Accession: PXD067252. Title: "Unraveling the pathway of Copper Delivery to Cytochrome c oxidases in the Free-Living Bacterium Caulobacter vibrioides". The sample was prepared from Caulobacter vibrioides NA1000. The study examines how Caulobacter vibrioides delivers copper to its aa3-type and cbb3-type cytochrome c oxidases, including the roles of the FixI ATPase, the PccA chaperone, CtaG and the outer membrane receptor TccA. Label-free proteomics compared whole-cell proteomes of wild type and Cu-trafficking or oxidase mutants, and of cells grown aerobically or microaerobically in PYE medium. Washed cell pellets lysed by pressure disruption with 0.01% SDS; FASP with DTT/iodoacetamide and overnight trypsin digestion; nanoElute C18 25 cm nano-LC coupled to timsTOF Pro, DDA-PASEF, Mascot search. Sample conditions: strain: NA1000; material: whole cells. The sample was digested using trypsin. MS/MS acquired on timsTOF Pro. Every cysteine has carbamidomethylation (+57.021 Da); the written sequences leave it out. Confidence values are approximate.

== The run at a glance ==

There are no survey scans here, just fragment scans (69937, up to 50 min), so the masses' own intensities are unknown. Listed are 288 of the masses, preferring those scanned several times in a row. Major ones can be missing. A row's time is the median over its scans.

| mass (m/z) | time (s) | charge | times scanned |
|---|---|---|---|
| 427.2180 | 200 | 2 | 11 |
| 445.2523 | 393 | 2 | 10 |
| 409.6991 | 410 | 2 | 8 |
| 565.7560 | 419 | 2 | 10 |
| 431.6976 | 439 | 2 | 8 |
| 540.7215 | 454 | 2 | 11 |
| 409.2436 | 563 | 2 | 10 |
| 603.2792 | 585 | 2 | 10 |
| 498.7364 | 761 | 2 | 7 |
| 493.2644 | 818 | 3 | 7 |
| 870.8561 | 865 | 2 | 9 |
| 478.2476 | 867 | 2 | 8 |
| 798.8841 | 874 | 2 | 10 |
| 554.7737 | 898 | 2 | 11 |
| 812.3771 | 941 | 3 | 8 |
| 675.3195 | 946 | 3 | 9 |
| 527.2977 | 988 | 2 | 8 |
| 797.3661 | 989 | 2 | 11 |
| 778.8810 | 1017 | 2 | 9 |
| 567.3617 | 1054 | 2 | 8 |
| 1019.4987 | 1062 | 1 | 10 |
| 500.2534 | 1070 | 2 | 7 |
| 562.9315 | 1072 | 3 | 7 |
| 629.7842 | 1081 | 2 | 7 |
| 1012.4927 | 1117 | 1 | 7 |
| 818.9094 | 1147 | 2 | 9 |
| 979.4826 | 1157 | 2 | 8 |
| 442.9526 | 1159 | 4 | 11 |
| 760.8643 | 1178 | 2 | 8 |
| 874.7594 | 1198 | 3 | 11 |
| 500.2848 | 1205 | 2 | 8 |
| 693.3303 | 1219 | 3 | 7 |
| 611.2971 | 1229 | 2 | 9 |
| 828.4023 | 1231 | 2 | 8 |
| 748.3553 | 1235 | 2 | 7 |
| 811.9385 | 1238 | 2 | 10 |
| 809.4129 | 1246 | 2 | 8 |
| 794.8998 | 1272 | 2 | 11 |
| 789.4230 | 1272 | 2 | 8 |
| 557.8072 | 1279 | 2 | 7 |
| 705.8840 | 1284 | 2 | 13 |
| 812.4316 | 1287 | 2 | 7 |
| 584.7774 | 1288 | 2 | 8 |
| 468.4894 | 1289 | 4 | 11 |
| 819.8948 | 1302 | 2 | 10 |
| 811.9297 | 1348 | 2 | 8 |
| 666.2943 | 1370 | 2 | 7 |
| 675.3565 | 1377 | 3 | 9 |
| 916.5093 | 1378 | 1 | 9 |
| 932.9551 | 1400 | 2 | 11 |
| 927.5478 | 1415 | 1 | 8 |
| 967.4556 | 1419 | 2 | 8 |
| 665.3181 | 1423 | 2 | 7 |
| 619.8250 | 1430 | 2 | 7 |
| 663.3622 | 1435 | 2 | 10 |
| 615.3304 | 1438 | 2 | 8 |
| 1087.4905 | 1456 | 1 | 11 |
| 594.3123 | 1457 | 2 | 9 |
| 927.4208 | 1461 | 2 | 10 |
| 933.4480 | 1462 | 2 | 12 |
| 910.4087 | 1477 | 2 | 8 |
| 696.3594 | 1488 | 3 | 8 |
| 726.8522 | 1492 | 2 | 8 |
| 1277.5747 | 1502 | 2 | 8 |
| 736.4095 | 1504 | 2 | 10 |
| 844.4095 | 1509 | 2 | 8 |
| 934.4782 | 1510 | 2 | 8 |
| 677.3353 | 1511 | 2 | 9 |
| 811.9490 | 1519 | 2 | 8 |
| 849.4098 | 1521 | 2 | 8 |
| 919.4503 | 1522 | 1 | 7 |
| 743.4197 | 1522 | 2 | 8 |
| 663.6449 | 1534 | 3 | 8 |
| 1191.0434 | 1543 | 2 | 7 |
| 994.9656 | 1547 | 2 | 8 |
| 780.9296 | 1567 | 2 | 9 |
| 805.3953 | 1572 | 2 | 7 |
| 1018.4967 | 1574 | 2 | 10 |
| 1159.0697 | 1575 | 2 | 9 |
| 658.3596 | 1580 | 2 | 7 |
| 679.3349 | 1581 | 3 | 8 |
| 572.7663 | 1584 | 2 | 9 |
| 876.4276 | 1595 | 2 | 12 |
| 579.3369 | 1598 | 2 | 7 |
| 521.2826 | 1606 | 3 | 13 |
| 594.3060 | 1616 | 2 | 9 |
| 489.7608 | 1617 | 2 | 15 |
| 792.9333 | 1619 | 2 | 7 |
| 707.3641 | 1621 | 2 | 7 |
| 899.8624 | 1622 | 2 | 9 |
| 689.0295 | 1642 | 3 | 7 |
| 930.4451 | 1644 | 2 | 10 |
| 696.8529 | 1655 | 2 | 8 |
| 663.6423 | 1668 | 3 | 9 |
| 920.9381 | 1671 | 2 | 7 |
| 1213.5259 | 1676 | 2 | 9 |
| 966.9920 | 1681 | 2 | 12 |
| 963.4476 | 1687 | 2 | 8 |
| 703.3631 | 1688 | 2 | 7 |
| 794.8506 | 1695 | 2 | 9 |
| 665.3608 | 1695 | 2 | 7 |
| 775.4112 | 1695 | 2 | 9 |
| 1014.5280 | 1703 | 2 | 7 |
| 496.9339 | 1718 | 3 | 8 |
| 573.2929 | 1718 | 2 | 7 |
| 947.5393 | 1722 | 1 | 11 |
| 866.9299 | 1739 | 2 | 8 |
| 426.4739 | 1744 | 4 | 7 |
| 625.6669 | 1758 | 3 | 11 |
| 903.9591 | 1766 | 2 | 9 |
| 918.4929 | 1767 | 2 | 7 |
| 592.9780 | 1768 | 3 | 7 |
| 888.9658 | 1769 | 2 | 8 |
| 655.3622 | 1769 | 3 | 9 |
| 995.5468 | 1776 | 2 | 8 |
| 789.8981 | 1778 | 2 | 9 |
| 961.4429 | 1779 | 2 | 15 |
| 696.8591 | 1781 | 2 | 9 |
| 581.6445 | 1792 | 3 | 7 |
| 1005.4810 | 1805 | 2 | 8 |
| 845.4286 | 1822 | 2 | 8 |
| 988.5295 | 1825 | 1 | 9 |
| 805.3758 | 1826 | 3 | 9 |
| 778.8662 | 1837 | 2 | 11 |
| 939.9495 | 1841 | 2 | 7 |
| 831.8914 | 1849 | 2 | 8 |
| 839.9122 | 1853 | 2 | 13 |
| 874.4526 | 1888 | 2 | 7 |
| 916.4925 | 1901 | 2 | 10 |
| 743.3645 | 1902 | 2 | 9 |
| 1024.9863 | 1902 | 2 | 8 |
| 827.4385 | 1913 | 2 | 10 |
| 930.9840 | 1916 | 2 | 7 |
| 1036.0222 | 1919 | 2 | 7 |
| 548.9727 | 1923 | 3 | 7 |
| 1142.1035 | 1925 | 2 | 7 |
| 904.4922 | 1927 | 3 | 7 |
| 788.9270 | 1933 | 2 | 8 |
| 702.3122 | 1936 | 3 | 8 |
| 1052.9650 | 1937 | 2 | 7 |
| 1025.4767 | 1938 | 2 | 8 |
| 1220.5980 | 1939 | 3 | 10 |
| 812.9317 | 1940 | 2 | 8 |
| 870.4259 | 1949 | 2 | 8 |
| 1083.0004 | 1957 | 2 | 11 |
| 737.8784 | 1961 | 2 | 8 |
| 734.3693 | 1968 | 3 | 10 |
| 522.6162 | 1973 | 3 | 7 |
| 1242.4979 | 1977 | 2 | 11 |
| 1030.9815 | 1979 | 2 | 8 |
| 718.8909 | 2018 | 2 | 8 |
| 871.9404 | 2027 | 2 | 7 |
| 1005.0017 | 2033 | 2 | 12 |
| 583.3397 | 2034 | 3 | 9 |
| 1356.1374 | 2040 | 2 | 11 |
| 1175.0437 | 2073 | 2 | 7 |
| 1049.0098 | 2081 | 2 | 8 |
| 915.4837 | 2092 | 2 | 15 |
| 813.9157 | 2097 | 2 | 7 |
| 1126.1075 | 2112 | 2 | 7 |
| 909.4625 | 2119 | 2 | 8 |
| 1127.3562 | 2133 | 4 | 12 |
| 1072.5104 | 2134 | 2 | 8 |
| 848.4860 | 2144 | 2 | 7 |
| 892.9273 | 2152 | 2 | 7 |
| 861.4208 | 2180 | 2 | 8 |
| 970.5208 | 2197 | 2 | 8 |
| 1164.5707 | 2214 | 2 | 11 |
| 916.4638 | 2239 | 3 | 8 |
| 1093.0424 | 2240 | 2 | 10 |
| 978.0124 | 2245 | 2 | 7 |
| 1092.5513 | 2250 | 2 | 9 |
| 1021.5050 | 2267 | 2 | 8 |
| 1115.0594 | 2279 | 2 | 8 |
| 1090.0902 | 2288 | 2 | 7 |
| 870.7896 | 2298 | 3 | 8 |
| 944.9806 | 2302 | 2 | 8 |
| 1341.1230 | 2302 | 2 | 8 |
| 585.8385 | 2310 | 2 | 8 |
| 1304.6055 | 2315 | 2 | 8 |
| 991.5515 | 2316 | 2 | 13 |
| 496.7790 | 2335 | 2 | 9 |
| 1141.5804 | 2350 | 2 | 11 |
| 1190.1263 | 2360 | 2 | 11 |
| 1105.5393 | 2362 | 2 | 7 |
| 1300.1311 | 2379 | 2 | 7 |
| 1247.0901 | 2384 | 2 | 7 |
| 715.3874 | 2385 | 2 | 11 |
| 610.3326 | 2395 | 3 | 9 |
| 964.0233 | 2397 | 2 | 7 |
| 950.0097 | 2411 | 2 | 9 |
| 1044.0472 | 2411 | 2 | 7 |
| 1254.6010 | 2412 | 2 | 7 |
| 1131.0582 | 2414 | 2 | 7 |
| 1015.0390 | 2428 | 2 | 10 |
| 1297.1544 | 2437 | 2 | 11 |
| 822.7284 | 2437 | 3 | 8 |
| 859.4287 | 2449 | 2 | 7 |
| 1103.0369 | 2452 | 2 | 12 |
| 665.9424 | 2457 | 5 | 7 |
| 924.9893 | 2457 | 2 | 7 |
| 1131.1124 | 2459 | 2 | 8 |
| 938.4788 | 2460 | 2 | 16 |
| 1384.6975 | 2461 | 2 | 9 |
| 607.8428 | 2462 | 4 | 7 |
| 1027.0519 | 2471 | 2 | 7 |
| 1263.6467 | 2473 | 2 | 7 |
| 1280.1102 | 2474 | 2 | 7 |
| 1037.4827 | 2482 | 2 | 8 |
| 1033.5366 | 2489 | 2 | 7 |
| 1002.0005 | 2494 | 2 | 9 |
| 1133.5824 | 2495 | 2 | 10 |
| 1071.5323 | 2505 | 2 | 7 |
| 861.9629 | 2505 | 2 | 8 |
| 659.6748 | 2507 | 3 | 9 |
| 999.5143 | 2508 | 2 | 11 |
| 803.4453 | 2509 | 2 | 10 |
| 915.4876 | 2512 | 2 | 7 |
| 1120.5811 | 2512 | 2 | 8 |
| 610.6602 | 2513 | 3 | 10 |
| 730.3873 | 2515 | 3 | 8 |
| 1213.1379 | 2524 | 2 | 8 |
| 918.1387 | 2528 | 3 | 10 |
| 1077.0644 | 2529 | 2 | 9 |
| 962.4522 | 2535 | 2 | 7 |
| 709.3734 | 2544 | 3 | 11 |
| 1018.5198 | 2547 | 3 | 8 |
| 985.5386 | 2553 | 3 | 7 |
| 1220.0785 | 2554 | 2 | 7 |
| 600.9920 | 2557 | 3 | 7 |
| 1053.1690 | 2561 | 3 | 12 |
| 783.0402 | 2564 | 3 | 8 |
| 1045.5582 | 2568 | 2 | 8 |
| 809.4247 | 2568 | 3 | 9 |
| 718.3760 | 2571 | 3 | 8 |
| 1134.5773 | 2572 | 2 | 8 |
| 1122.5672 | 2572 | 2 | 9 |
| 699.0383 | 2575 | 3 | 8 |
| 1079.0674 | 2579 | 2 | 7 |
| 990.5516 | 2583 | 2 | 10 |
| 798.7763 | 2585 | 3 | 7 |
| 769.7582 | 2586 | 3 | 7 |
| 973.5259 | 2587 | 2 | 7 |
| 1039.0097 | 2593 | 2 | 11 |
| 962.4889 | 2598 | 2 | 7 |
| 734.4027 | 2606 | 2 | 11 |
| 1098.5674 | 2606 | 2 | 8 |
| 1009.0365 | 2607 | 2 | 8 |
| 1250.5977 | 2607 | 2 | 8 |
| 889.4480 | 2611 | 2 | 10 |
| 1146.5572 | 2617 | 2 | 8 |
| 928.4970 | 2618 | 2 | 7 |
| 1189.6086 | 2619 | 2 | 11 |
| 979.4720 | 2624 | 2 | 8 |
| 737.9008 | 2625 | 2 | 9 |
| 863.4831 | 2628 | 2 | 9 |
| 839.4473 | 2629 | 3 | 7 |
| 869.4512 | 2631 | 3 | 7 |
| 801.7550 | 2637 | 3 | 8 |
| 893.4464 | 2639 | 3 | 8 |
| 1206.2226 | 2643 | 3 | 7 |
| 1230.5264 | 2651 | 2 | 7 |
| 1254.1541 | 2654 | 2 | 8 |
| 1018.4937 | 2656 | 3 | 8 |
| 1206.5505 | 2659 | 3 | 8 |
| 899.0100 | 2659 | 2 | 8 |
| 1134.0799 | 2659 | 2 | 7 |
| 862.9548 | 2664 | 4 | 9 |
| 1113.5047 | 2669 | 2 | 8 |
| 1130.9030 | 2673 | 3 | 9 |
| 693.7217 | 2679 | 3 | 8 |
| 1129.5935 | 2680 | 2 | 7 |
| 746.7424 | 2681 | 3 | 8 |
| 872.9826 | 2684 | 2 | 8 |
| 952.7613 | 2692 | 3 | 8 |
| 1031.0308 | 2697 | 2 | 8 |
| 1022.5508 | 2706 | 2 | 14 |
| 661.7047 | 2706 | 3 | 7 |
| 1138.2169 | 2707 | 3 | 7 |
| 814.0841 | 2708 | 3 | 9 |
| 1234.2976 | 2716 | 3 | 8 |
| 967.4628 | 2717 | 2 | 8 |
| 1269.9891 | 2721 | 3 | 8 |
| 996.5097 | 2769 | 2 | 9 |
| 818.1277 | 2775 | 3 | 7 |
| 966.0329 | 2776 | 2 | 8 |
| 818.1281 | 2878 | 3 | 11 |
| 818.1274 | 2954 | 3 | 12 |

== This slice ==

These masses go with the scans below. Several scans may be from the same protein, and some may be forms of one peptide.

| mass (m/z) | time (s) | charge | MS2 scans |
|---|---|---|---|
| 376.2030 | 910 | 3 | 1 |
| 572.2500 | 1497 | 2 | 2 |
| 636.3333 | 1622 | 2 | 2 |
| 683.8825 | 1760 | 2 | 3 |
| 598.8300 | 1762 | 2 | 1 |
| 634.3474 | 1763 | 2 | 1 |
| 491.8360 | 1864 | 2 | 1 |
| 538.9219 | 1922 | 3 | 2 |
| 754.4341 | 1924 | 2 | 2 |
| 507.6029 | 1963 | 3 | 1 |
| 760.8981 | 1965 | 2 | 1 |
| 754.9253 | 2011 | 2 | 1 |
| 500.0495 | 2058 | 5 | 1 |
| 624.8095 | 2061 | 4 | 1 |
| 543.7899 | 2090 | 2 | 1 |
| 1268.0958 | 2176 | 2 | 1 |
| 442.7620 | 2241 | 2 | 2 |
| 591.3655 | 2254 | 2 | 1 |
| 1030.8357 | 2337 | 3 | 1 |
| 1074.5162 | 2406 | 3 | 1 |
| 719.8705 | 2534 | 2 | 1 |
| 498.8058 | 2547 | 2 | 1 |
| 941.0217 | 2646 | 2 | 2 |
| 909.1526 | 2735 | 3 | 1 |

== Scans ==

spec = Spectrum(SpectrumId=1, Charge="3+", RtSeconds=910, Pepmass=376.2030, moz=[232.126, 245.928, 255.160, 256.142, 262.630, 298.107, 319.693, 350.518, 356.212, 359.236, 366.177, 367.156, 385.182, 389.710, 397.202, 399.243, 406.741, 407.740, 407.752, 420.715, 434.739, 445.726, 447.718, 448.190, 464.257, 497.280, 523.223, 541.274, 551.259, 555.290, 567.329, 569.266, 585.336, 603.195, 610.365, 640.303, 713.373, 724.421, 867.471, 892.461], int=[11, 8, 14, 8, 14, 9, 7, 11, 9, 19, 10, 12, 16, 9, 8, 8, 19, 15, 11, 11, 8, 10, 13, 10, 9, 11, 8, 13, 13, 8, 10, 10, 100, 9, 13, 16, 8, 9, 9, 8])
Ions assigned:
359.236 y3+
585.336 y5+
406.741 y7++
464.257 y8++
567.329 y5-H2O+
724.421 y6-NH3+
298.107 b3-NH3+
262.630 b5-H2O++
Hits:
  QADARPEAIR - probable
Source protein: tRNA modification GTPase MnmE (mnmE, B8GW34)

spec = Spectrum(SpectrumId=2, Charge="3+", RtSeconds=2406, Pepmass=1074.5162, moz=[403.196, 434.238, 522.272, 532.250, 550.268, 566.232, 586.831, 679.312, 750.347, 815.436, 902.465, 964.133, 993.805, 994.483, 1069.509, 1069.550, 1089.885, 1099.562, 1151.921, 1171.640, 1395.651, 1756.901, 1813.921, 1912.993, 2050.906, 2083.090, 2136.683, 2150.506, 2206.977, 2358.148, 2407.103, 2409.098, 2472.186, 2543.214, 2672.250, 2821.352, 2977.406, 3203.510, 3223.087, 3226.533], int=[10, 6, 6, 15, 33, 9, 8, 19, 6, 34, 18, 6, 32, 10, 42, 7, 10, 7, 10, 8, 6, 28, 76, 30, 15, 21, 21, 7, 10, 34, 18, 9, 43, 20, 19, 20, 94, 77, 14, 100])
Ions assigned:
434.238 y4+
815.436 y8+
902.465 y9+
1171.640 y12+
1756.901 y17+
1813.921 y18+
1912.993 y19+
2083.090 y21+
1099.562 y22++
2358.148 y23+
2472.186 y24+
2543.214 y25+
2672.250 y26+
964.133 y28+++
2977.406 y29+
403.196 b4+
550.268 b5+
679.312 b6+
750.347 b7+
2050.906 b19+
2206.977 b21+
2407.103 b23+
522.272 a5+
Hits:
  MISAFEANCDGLVGPTHSYVGLSPGNLASTR - secure
Source protein: N-succinylarginine dihydrolase 2 (astB2, Q9A7W1)

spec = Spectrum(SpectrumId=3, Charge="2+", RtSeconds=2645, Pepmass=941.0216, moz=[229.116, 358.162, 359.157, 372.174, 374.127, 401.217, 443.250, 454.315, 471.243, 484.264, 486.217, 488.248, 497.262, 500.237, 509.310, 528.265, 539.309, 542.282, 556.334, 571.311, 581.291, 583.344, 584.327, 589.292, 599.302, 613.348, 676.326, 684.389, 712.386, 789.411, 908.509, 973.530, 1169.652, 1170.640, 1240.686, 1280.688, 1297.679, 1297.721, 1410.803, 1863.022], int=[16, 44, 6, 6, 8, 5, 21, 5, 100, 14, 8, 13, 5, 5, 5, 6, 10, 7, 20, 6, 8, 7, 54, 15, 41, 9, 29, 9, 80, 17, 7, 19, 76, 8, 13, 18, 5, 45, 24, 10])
Ions assigned:
401.217 y3+
488.248 y4+
589.292 y5+
676.326 y6+
789.411 y7+
973.530 y9+
1169.652 y11+
1240.686 y12+
1297.721 y13+
1410.803 y14+
229.116 b2+
358.162 b3+
471.243 b4+
584.327 b5+
712.386 b7+
908.509 b9+
1280.688 y13-NH3+
443.250 a4+
556.334 a5+
684.389 a7+
372.174 EEL internal
Hits:
  VEELIGAPVALLSTSPER - secure
Source protein: Adenylosuccinate synthetase (purA, B8H3C9)

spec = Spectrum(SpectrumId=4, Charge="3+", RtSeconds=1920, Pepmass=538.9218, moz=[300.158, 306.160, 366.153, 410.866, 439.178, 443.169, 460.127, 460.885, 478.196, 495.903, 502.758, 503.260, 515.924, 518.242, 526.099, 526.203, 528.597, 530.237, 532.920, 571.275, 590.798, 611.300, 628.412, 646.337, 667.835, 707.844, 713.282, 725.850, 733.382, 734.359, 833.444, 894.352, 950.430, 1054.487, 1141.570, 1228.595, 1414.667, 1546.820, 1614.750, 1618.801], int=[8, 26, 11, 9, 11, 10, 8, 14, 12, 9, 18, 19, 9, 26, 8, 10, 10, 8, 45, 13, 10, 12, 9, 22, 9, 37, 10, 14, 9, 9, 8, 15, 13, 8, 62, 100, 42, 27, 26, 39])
Ions assigned:
502.758 y8++
1141.570 y9+
1228.595 y10+
1414.667 y11+
707.844 y11++
734.359 y12-H2O++
894.352 b7-H2O+
532.920 precursor-H2O+++
1614.750 precursor+
526.203 SHWD internal
503.260 y8++ isotope
Hits:
  EAWSHWDGRFPAR - probable
Source protein: N-succinylarginine dihydrolase 2 (astB2, Q9A7W1)

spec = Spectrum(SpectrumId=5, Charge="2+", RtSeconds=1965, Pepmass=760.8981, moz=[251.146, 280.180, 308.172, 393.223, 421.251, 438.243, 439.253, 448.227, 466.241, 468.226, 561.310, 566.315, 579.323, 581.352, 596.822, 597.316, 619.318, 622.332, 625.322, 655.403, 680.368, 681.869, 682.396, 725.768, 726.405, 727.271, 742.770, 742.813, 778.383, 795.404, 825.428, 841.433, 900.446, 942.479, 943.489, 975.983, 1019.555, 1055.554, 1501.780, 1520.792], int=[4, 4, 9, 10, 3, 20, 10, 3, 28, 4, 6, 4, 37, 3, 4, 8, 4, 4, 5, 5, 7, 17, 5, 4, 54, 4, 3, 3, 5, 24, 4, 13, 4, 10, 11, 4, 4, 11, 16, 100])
Ions assigned:
393.223 y3+
726.405 y6+
841.433 y7+
942.479 y8+
1055.554 y9+
596.822 y10++
625.322 y11++
681.869 y12++
466.241 b5+
579.323 b6+
680.368 b7+
795.404 b8+
448.227 b5-H2O+
561.310 b6-H2O+
438.243 a5+
1520.792 precursor+
308.172 IGH internal
Hits:
  SAIGHLTDPVHFAR - secure
Source protein: Cytosine-specific methyltransferase (CCNA_01085, A0A0H3C5I3)

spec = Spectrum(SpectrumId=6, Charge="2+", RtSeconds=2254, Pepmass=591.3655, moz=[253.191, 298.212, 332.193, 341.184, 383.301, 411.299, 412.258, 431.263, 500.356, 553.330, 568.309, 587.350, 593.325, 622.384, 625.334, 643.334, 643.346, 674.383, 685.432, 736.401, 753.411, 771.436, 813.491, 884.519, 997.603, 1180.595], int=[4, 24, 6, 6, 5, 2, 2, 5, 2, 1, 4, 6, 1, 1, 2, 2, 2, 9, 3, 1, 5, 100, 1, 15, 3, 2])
Ions assigned:
332.193 y3+
431.263 y4+
587.350 y6+
674.383 y7+
771.436 y8+
884.519 y9+
997.603 y10+
298.212 b3+
411.299 b4+
383.301 a4+
341.184 PSGV internal
568.309 PSGVVQ internal
Hits:
  LALLPSGVVQGK - secure
Source protein: Adenylosuccinate synthetase (purA, B8H3C9)

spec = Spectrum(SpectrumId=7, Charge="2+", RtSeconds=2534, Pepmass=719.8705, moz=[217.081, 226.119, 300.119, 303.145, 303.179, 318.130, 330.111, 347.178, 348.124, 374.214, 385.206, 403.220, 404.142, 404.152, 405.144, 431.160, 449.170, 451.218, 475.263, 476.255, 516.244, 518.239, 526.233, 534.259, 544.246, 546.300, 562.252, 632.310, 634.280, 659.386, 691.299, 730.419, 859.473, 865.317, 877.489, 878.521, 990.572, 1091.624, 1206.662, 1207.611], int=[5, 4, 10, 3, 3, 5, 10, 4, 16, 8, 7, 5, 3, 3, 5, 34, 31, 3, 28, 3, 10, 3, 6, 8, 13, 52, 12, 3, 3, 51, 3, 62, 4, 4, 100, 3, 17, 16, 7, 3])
Ions assigned:
303.179 y3+
374.214 y4+
475.263 y5+
546.300 y6+
659.386 y7+
730.419 y8+
877.489 y9+
990.572 y10+
1091.624 y11+
1206.662 y12+
348.124 b3+
449.170 b4+
562.252 b5+
1207.611 b12+
859.473 y9-H2O+
330.111 b3-H2O+
431.160 b4-H2O+
544.246 b5-H2O+
534.259 a5+
217.081 TD internal
300.119 TDT-H2O internal
318.130 TDT internal
Hits:
  MTDTIFALATAAGR - secure
Source protein: tRNA modification GTPase MnmE (mnmE, B8GW34)

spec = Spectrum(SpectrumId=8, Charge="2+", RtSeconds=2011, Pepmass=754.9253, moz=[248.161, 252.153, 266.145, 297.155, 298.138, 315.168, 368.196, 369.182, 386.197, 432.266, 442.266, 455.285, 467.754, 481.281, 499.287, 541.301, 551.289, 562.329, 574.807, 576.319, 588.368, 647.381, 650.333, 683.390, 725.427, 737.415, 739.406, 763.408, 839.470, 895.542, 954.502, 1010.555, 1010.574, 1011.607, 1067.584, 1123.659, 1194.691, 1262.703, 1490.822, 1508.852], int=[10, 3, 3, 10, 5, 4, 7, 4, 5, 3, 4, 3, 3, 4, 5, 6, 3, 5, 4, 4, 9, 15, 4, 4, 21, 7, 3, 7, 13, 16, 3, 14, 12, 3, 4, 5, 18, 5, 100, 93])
Ions assigned:
248.161 y2+
588.368 y6+
725.427 y7+
895.542 y9+
1010.555 y10+
1123.659 y11+
562.329 y11++
1194.691 y12+
647.381 y13++
315.168 b3+
386.197 b4+
499.287 b5+
574.807 b12++
297.155 b3-H2O+
298.138 b3-NH3+
368.196 b4-H2O+
369.182 b4-NH3+
481.281 b5-H2O+
1508.852 precursor+
Hits:
  QSVAIN[Deamidated]GIHGVALTK - secure
Source protein: Adenylosuccinate synthetase (purA, B8H3C9)

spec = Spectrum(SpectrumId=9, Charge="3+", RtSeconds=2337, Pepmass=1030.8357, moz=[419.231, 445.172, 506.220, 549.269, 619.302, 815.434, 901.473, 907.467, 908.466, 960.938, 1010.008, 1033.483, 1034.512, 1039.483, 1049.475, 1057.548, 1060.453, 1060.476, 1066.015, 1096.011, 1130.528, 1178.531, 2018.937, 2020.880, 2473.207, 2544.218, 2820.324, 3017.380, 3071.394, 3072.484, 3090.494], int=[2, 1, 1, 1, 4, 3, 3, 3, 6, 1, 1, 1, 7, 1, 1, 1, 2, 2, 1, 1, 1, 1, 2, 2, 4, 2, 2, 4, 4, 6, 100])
Relative to scan 2, the neutral mass is about 131.04 Da lighter. Shared peaks include scan 2's y8+. Shifted by that mass: that scan's b5+ to 419.231 (b4+ here), b7+ to 619.302 (b6+ here).
Ions assigned:
815.434 y8+
907.467 y18++
419.231 b4+
619.302 b6+
1178.531 b11+
2018.937 b19+
2544.218 b25+
3090.494 precursor+
Hits:
  ISAFEANCDGLVGPTHSYVGLSPGNLASTR - uncertain
Source protein: N-succinylarginine dihydrolase 2 (astB2, Q9A7W1), if the peptide is right

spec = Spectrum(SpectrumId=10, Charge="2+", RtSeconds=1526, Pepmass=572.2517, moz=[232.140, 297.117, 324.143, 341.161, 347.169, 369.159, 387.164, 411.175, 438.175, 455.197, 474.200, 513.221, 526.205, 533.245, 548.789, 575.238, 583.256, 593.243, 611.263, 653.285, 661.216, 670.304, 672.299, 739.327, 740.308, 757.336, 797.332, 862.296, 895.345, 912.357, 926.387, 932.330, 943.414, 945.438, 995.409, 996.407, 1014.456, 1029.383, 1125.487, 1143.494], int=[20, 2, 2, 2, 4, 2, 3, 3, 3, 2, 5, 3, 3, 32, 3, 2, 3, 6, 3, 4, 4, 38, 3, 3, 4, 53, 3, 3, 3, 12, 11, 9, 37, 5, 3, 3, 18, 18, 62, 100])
Compared with scan 4, this peptide measures about 471.25 Da lighter. Shifted by that mass: that scan's y9+ to 670.304 (y5+ here), y10+ to 757.336 (y6+ here), y11+ to 943.414 (y7+ here).
Ions assigned:
232.140 y2+
347.169 y3+
533.245 y4+
670.304 y5+
757.336 y6+
943.414 y7+
1014.456 y8+
387.164 b3+
474.200 b4+
611.263 b5+
797.332 b6+
912.357 b7+
653.285 y5-NH3+
739.327 y6-H2O+
740.308 y6-NH3+
926.387 y7-NH3+
369.159 b3-H2O+
593.243 b5-H2O+
1143.494 precursor+
324.143 HW internal
411.175 WSH internal
526.205 SHWD internal
Hits:
  EAWSHWDGR - secure
Source protein: N-succinylarginine dihydrolase 2 (astB2, Q9A7W1)

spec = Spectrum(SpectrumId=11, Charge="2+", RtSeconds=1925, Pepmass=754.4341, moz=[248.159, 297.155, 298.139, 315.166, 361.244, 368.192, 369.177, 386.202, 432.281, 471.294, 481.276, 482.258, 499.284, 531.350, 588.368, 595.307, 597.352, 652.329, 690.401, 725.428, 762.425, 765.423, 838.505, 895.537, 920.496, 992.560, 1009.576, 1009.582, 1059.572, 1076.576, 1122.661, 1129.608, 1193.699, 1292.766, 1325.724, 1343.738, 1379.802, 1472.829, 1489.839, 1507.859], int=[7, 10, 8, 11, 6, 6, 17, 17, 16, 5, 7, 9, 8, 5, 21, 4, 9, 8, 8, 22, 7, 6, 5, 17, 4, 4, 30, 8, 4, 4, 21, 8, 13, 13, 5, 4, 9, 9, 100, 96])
Compared with scan 8, this peptide measures about 0.98 Da lighter. The peaks in common include that scan's b3+, b4+, b5+, y2+, y6+, y7+ and y9+. Shifted by that mass: scan 8's y10+ to 1009.576, y11+ to 1122.661, y12+ to 1193.699.
Ions assigned:
248.159 y2+
361.244 y3+
432.281 y4+
531.350 y5+
588.368 y6+
725.428 y7+
838.505 y8+
895.537 y9+
1009.576 y10+
1122.661 y11+
1193.699 y12+
597.352 y12++
1292.766 y13+
1379.802 y14+
690.401 y14++
315.166 b3+
386.202 b4+
499.284 b5+
920.496 b9+
1076.576 b11+
992.560 y10-NH3+
297.155 b3-H2O+
298.139 b3-NH3+
368.192 b4-H2O+
369.177 b4-NH3+
481.276 b5-H2O+
482.258 b5-NH3+
765.423 b8-H2O+
1129.608 b12-H2O+
1343.738 b14-H2O+
471.294 a5+
1507.859 precursor+
Hits:
  QSVAINGIHGVALTK - secure
Source protein: Adenylosuccinate synthetase (purA, B8H3C9)

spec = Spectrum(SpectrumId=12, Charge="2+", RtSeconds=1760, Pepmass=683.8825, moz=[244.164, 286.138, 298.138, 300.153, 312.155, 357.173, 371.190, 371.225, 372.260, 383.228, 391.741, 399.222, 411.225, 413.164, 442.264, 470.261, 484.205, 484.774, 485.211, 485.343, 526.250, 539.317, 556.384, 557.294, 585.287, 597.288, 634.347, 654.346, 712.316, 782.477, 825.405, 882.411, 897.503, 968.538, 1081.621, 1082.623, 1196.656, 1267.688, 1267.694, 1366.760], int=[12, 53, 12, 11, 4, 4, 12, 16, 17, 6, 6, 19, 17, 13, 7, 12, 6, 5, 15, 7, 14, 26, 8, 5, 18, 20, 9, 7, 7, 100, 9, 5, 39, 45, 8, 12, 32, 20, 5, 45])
Ions assigned:
244.164 y2+
372.260 y3+
485.343 y4+
556.384 y5+
782.477 y7+
391.741 y7++
897.503 y8+
968.538 y9+
484.774 y9++
1081.621 y10+
1196.656 y11+
1267.688 y12+
634.347 y12++
286.138 b3+
399.222 b4+
470.261 b5+
585.287 b6+
882.411 b9+
383.228 y7-NH3++
442.264 a5+
557.294 a6+
1366.760 precursor+
298.138 PEA internal
300.153 ADL internal
371.190 ADLA internal
411.225 PEAL internal
413.164 ADPE internal
539.317 PEALK internal
Hits:
  VADLADPEALKPK - secure
Source protein: Adenylosuccinate synthetase (purA, B8H3C9)

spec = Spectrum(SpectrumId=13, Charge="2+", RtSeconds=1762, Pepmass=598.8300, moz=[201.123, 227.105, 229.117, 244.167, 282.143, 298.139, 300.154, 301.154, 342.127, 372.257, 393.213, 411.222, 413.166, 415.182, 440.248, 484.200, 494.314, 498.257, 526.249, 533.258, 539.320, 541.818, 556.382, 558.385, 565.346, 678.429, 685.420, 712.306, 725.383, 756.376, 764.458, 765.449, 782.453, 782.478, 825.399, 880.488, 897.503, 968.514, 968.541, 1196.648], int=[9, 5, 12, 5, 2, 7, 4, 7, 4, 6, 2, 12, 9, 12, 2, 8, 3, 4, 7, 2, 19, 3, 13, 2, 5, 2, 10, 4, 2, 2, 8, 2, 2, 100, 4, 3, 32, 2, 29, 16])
Against scan 12, the neutral mass is about 170.11 Da lighter. Recurring here: that scan's y2+, y3+, y5+, y7+, y8+ and y9+. Moved by the same mass: scan 12's b4+ to 229.117 (b2+ here), b5+ to 300.154 (b3+ here), b6+ to 415.182 (b4+ here), b9+ to 712.306 (b7+ here).
Ions assigned:
244.167 y2+
372.257 y3+
556.382 y5+
685.420 y6+
782.478 y7+
897.503 y8+
968.541 y9+
229.117 b2+
300.154 b3+
415.182 b4+
712.306 b7+
825.399 b8+
764.458 y7-H2O+
765.449 y7-NH3+
880.488 y8-NH3+
440.248 y8-H2O++
282.143 b3-H2O+
201.123 a2+
1196.648 precursor+
298.139 PEA internal
342.127 DPE internal
411.222 PEAL internal
413.166 ADPE internal
539.320 PEALK internal
Hits:
  DLADPEALKPK - secure
Source protein: Adenylosuccinate synthetase (purA, B8H3C9)

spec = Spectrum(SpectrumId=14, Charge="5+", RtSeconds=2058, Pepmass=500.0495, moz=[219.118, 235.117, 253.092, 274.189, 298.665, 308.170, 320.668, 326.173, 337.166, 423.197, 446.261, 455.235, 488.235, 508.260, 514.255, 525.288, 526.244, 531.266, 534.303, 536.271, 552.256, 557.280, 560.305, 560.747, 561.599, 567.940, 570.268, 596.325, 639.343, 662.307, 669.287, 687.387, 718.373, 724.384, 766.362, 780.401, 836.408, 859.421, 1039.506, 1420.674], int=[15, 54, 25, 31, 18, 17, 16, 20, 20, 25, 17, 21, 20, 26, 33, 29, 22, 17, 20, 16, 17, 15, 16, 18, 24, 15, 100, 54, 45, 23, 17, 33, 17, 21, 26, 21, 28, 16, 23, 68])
Ions assigned:
274.189 y2+
525.288 y4+
596.325 y5+
298.665 y5++
724.384 y7+
1039.506 y10+
662.307 y12++
1420.674 y13+
455.235 b4+
570.268 b5+
780.401 b7+
508.260 y4-NH3+
836.408 y8-NH3+
766.362 y14-NH3++
219.118 b4-H2O++
552.256 b5-H2O+
235.117 PH internal
253.092 HD internal
308.170 AVH internal
326.173 DPL internal
423.197 AVHD internal
531.266 PAQPH internal
Hits:
  FAVHDPLPAQPHFADEGAANHVR - probable
Source protein: N-succinylarginine dihydrolase 2 (astB2, Q9A7W1)

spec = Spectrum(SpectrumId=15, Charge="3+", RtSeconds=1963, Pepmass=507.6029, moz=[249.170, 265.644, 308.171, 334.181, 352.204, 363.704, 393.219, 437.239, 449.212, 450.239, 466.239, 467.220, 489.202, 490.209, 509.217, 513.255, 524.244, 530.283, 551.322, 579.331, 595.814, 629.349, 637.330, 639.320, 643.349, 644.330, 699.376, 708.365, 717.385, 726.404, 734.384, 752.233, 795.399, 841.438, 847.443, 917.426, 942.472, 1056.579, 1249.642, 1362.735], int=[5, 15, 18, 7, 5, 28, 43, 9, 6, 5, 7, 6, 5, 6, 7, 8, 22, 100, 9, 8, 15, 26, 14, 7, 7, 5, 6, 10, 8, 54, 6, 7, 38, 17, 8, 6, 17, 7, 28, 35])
Same neutral mass as scan 5, at another charge and at about the same time. The peaks in common include scan 5's b5+, b6+, b8+, y3+, y6+, y7+ and y8+.
Ions assigned:
393.219 y3+
530.283 y4+
265.644 y4++
629.349 y5+
726.404 y6+
363.704 y6++
841.438 y7+
942.472 y8+
1249.642 y11+
1362.735 y12+
717.385 y13++
466.239 b5+
579.331 b6+
795.399 b8+
513.255 y4-NH3+
308.171 IGH internal
449.212 DPVH internal
Hits:
  SAIGHLTDPVHFAR - secure
Source protein: Cytosine-specific methyltransferase (CCNA_01085, A0A0H3C5I3)

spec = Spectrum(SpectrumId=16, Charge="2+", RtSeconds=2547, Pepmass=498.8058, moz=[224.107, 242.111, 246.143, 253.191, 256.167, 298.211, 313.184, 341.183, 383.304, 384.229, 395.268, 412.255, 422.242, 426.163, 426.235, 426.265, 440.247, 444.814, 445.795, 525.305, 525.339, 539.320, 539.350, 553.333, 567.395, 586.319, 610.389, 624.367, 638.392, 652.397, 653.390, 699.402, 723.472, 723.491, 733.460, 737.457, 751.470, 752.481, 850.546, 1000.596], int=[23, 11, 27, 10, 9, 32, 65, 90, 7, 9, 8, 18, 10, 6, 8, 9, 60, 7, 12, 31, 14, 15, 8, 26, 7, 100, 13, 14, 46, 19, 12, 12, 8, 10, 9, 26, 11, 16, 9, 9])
Against scan 6, this peptide measures about 185.12 Da lighter. Recurring here: that scan's b3+. Moved by the same mass: that scan's y4+ to 246.143 (y2+ here), y8+ to 586.319 (y6+ here), y9+ to 699.402 (y7+ here).
Ions assigned:
246.143 y2+
586.319 y6+
699.402 y7+
298.211 b3+
652.397 b7+
751.470 b8+
850.546 b9+
733.460 b8-H2O+
723.472 a8+
242.111 PSG internal
256.167 GVV internal
341.183 PSGV internal
440.247 PSGVV internal
Hits:
  LALLPSGVVQ - secure
Source protein: Adenylosuccinate synthetase (purA, B8H3C9)

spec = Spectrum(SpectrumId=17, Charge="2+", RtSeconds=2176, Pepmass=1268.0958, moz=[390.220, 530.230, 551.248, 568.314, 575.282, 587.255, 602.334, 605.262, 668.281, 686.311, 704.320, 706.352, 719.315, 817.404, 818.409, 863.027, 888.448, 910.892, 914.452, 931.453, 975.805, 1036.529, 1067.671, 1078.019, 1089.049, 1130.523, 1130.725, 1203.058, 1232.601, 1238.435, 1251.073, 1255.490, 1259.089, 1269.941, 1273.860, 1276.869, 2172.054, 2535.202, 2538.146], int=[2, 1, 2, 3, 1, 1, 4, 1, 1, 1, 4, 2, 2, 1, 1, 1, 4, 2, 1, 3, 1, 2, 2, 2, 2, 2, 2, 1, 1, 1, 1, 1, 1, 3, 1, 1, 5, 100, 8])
Ions assigned:
602.334 y5+
888.448 y8+
2172.054 y21+
605.262 b6+
704.320 b7+
817.404 b8+
931.453 b10+
1232.601 y11-H2O+
1078.019 y21-NH3++
530.230 b5-H2O+
587.255 b6-H2O+
686.311 b7-H2O+
1259.089 precursor-H2O++
2535.202 precursor+
Hits:
  EFSPSGVIGGPPCQSFSQANVNQK - probable
Source protein: Cytosine-specific methyltransferase (CCNA_01085, A0A0H3C5I3)

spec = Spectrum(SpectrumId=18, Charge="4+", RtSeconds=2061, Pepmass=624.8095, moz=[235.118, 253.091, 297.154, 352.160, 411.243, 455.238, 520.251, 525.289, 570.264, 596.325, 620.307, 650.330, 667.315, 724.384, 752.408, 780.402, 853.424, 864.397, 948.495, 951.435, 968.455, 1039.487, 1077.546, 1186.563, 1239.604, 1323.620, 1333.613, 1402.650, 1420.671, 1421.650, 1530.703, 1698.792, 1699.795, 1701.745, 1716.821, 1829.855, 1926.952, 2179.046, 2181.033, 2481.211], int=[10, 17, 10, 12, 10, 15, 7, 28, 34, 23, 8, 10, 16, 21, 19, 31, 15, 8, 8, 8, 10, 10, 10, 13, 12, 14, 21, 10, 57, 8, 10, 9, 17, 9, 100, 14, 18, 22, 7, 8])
Same neutral mass as scan 14, at another charge and at about the same time. Shared peaks include that scan's b4+, b5+, b7+, y4+, y5+, y7+, y10+ and y13+.
Ions assigned:
411.243 y3+
525.289 y4+
596.325 y5+
724.384 y7+
853.424 y8+
968.455 y9+
1039.487 y10+
520.251 y10++
1186.563 y11+
1323.620 y12+
1420.671 y13+
1716.821 y16+
1926.952 y18+
2179.046 y20+
455.238 b4+
570.264 b5+
667.315 b6+
780.402 b7+
948.495 b9+
1829.855 b17+
650.330 y6-NH3+
951.435 y9-NH3+
1402.650 y13-H2O+
1530.703 y14-H2O+
1698.792 y16-H2O+
1699.795 y16-NH3+
752.408 a7+
620.307 precursor-H2O++++
235.118 PH internal
253.091 HD internal
297.154 PAQ internal
352.160 VHD internal
Hits:
  FAVHDPLPAQPHFADEGAANHVR - secure
Source protein: N-succinylarginine dihydrolase 2 (astB2, Q9A7W1)

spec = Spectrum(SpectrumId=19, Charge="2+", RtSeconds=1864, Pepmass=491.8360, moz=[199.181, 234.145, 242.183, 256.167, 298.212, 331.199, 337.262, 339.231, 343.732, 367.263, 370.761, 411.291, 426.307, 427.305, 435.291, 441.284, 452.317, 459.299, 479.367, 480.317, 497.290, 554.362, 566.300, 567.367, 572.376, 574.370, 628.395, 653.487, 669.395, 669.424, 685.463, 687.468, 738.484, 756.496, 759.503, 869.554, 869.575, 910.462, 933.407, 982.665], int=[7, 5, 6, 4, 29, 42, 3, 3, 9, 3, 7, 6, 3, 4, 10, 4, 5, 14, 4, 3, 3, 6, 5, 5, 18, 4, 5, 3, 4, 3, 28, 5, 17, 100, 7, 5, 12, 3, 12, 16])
Ions assigned:
234.145 y2+
331.199 y3+
459.299 y4+
572.376 y5+
685.463 y6+
756.496 y7+
869.575 y8+
435.291 y8++
298.212 b3+
411.291 b4+
441.284 y4-H2O+
554.362 y5-H2O+
738.484 y7-H2O+
199.181 a2+
982.665 precursor+
426.307 ALLK internal
Hits:
  ILALLKPSK - secure
Source protein: MarR-family transcriptional regulator (CCNA_03791, A0A0H3CD78)

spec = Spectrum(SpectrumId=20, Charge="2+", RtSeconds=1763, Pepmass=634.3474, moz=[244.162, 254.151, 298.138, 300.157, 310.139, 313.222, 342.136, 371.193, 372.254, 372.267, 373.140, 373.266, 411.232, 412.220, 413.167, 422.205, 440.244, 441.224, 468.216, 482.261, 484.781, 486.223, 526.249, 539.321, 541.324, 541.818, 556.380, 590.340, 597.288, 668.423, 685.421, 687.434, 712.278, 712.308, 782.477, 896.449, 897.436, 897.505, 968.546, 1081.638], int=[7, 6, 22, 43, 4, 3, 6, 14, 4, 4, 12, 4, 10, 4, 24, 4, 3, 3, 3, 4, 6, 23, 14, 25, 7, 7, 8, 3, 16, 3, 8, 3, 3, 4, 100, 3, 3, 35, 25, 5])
Compared with scan 13, this peptide measures about 71.03 Da heavier. The peaks in common include scan 13's y2+, y3+, y5+, y6+, y7+, y8+ and y9+. Shifted by that mass: that scan's b2+ to 300.157 (b3+ here), b3+ to 371.193 (b4+ here), b4+ to 486.223 (b5+ here), b8+ to 896.449 (b9+ here).
Ions assigned:
244.162 y2+
372.254 y3+
556.380 y5+
685.421 y6+
782.477 y7+
897.505 y8+
968.546 y9+
484.781 y9++
1081.638 y10+
541.324 y10++
300.157 b3+
371.193 b4+
486.223 b5+
712.308 b7+
896.449 b9+
440.244 y8-H2O++
468.216 b5-H2O+
298.138 PEA internal
313.222 ALK internal
413.167 ADPE internal
539.321 PEALK internal
Hits:
  ADLADPEALKPK - secure
Source protein: Adenylosuccinate synthetase (purA, B8H3C9)

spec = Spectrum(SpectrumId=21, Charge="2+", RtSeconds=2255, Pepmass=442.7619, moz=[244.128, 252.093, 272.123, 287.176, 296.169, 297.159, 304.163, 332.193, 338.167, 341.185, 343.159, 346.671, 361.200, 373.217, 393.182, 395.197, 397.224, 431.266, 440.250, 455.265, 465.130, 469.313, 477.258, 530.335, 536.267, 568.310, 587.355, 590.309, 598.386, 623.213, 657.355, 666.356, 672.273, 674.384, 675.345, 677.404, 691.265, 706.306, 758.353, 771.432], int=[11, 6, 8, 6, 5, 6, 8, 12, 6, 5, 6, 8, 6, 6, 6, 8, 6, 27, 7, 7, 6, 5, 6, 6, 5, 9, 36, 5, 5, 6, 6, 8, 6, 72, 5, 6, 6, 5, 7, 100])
Against scan 6, the neutral mass is about 297.21 Da lighter. The peaks in common include that scan's y3+, y4+, y6+, y7+ and y8+.
Ions assigned:
332.193 y3+
431.266 y4+
530.335 y5+
587.355 y6+
674.384 y7+
771.432 y8+
657.355 y7-NH3+
244.128 SGV internal
341.185 PSGV internal
440.250 PSGVV internal
568.310 PSGVVQ internal
Hits:
  LPSGVVQGK - secure
Source protein: Adenylosuccinate synthetase (purA, B8H3C9)

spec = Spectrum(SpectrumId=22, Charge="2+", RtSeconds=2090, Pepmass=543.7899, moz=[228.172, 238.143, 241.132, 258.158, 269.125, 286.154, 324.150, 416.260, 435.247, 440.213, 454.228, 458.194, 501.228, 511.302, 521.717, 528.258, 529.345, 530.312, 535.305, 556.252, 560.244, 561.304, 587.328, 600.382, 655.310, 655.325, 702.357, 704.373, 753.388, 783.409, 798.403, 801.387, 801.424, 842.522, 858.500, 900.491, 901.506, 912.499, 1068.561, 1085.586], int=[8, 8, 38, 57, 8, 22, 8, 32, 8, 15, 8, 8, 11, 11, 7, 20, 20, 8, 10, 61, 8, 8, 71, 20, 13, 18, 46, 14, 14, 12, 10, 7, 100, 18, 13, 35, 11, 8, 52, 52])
Ions assigned:
530.312 y4+
587.328 y5+
702.357 y6+
801.424 y7+
900.491 y8+
286.154 b2+
228.172 y2-H2O+
783.409 y7-H2O+
258.158 a2+
Hits:
  WVVDGFHVK - secure
Source protein: tRNA modification GTPase MnmE (mnmE, B8GW34)

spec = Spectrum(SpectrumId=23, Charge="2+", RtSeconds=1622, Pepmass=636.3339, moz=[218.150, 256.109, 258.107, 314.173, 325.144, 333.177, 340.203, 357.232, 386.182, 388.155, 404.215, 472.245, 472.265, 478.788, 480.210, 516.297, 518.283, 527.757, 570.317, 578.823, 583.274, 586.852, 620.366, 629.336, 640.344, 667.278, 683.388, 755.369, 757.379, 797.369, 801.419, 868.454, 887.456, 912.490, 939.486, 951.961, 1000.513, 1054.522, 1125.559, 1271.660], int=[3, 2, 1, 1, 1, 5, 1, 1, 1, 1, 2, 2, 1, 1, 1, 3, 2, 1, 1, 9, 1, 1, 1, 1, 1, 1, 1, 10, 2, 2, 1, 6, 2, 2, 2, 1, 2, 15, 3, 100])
Ions assigned:
218.150 y2+
333.177 y3+
404.215 y4+
887.456 y9+
1000.513 y10+
578.823 y11++
472.245 b4+
640.344 b6+
755.369 b7+
868.454 b8+
939.486 b9+
1054.522 b10+
527.757 b10++
1125.559 b11+
570.317 y11-NH3++
1271.660 precursor+
258.107 ADA internal
583.274 PADLAD internal
Hits:
  DRLSPADLADAK - secure
Source protein: N-succinylarginine dihydrolase 2 (astB2, Q9A7W1)

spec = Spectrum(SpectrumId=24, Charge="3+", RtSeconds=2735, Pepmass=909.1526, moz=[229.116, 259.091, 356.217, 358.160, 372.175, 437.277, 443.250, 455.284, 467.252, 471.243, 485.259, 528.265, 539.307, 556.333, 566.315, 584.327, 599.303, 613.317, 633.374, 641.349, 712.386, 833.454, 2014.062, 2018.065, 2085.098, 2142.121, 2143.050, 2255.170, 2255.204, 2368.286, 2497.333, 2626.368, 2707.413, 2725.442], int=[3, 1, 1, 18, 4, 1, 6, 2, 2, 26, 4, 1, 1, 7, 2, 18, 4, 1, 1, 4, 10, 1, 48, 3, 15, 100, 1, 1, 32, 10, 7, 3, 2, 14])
Relative to scan 3, this peptide measures about 844.41 Da heavier. Shared peaks include scan 3's b2+, b3+, b4+, b5+ and b7+. Moved by the same mass: that scan's y11+ to 2014.062 (y18+ here), y12+ to 2085.098 (y19+ here), y13+ to 2142.121 (y20+ here), y14+ to 2255.204 (y21+ here).
Ions assigned:
633.374 y5+
2014.062 y18+
2085.098 y19+
2142.121 y20+
2255.204 y21+
2368.286 y22+
2497.333 y23+
2626.368 y24+
229.116 b2+
358.160 b3+
471.243 b4+
584.327 b5+
641.349 b6+
712.386 b7+
566.315 b5-H2O+
443.250 a4+
556.333 a5+
2725.442 precursor+
259.091 EE internal
356.217 ELI internal
372.175 EEL internal
485.259 EELI internal
Hits:
  VEELIGAPVALLSTSPERDDTILMR - probable
Source protein: Adenylosuccinate synthetase (purA, B8H3C9)

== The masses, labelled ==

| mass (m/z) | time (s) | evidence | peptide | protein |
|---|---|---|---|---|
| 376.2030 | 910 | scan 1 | QADARPEAIR | mnmE |
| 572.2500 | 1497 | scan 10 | EAWSHWDGR | astB2 |
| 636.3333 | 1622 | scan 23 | DRLSPADLADAK | astB2 |
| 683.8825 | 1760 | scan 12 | VADLADPEALKPK | purA |
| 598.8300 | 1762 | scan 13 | DLADPEALKPK | purA |
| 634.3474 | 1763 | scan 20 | ADLADPEALKPK | purA |
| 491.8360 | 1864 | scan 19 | ILALLKPSK | MarR-family transcriptional regulator (A0A0H3CD78) |
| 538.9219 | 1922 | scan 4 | EAWSHWDGRFPAR | astB2 |
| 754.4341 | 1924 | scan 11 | QSVAINGIHGVALTK | purA |
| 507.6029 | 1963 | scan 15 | SAIGHLTDPVHFAR | Cytosine-specific methyltransferase (A0A0H3C5I3) |
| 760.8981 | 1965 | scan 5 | SAIGHLTDPVHFAR | Cytosine-specific methyltransferase (A0A0H3C5I3) |
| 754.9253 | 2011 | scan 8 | QSVAIN[Deamidated]GIHGVALTK | purA |
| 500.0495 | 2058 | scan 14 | FAVHDPLPAQPHFADEGAANHVR | astB2 |
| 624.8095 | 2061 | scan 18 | FAVHDPLPAQPHFADEGAANHVR | astB2 |
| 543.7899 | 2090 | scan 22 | WVVDGFHVK | mnmE |
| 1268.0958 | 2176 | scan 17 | EFSPSGVIGGPPCQSFSQANVNQK | Cytosine-specific methyltransferase (A0A0H3C5I3) |
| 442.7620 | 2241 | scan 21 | LPSGVVQGK | purA |
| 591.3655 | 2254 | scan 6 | LALLPSGVVQGK | purA |
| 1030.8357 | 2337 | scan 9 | ISAFEANCDGLVGPTHSYVGLSPGNLASTR (uncertain) | astB2, if the peptide is right |
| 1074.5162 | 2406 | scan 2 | MISAFEANCDGLVGPTHSYVGLSPGNLASTR | astB2 |
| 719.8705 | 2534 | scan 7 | MTDTIFALATAAGR | mnmE |
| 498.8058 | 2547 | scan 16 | LALLPSGVVQ | purA |
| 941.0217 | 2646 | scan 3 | VEELIGAPVALLSTSPER | purA |
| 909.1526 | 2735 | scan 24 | VEELIGAPVALLSTSPERDDTILMR | purA |

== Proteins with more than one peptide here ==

- Scans 1, 7 and 22: 3 peptides of tRNA modification GTPase MnmE (mnmE, B8GW34). These scans cover residues 1-14 and 297-315 of its 446 residues.
- Scans 2, 4, 10, 14, 18 and 23: 5 peptides of N-succinylarginine dihydrolase 2 (astB2, Q9A7W1). These scans cover residues 1-31, 160-182, 200-212 and 406-417 of its 446 residues. Scan 9 may belong here too.
- Scans 3, 6, 8, 11, 12, 13, 16, 20, 21 and 24: 9 peptides of Adenylosuccinate synthetase (purA, B8H3C9). These scans cover residues 52-63, 147-159, 315-329 and 399-423 of its 428 residues.
- Scans 5, 15 and 17: 2 peptides of Cytosine-specific methyltransferase (CCNA_01085, A0A0H3C5I3). These scans cover residues 68-91 and 199-212 of its 335 residues.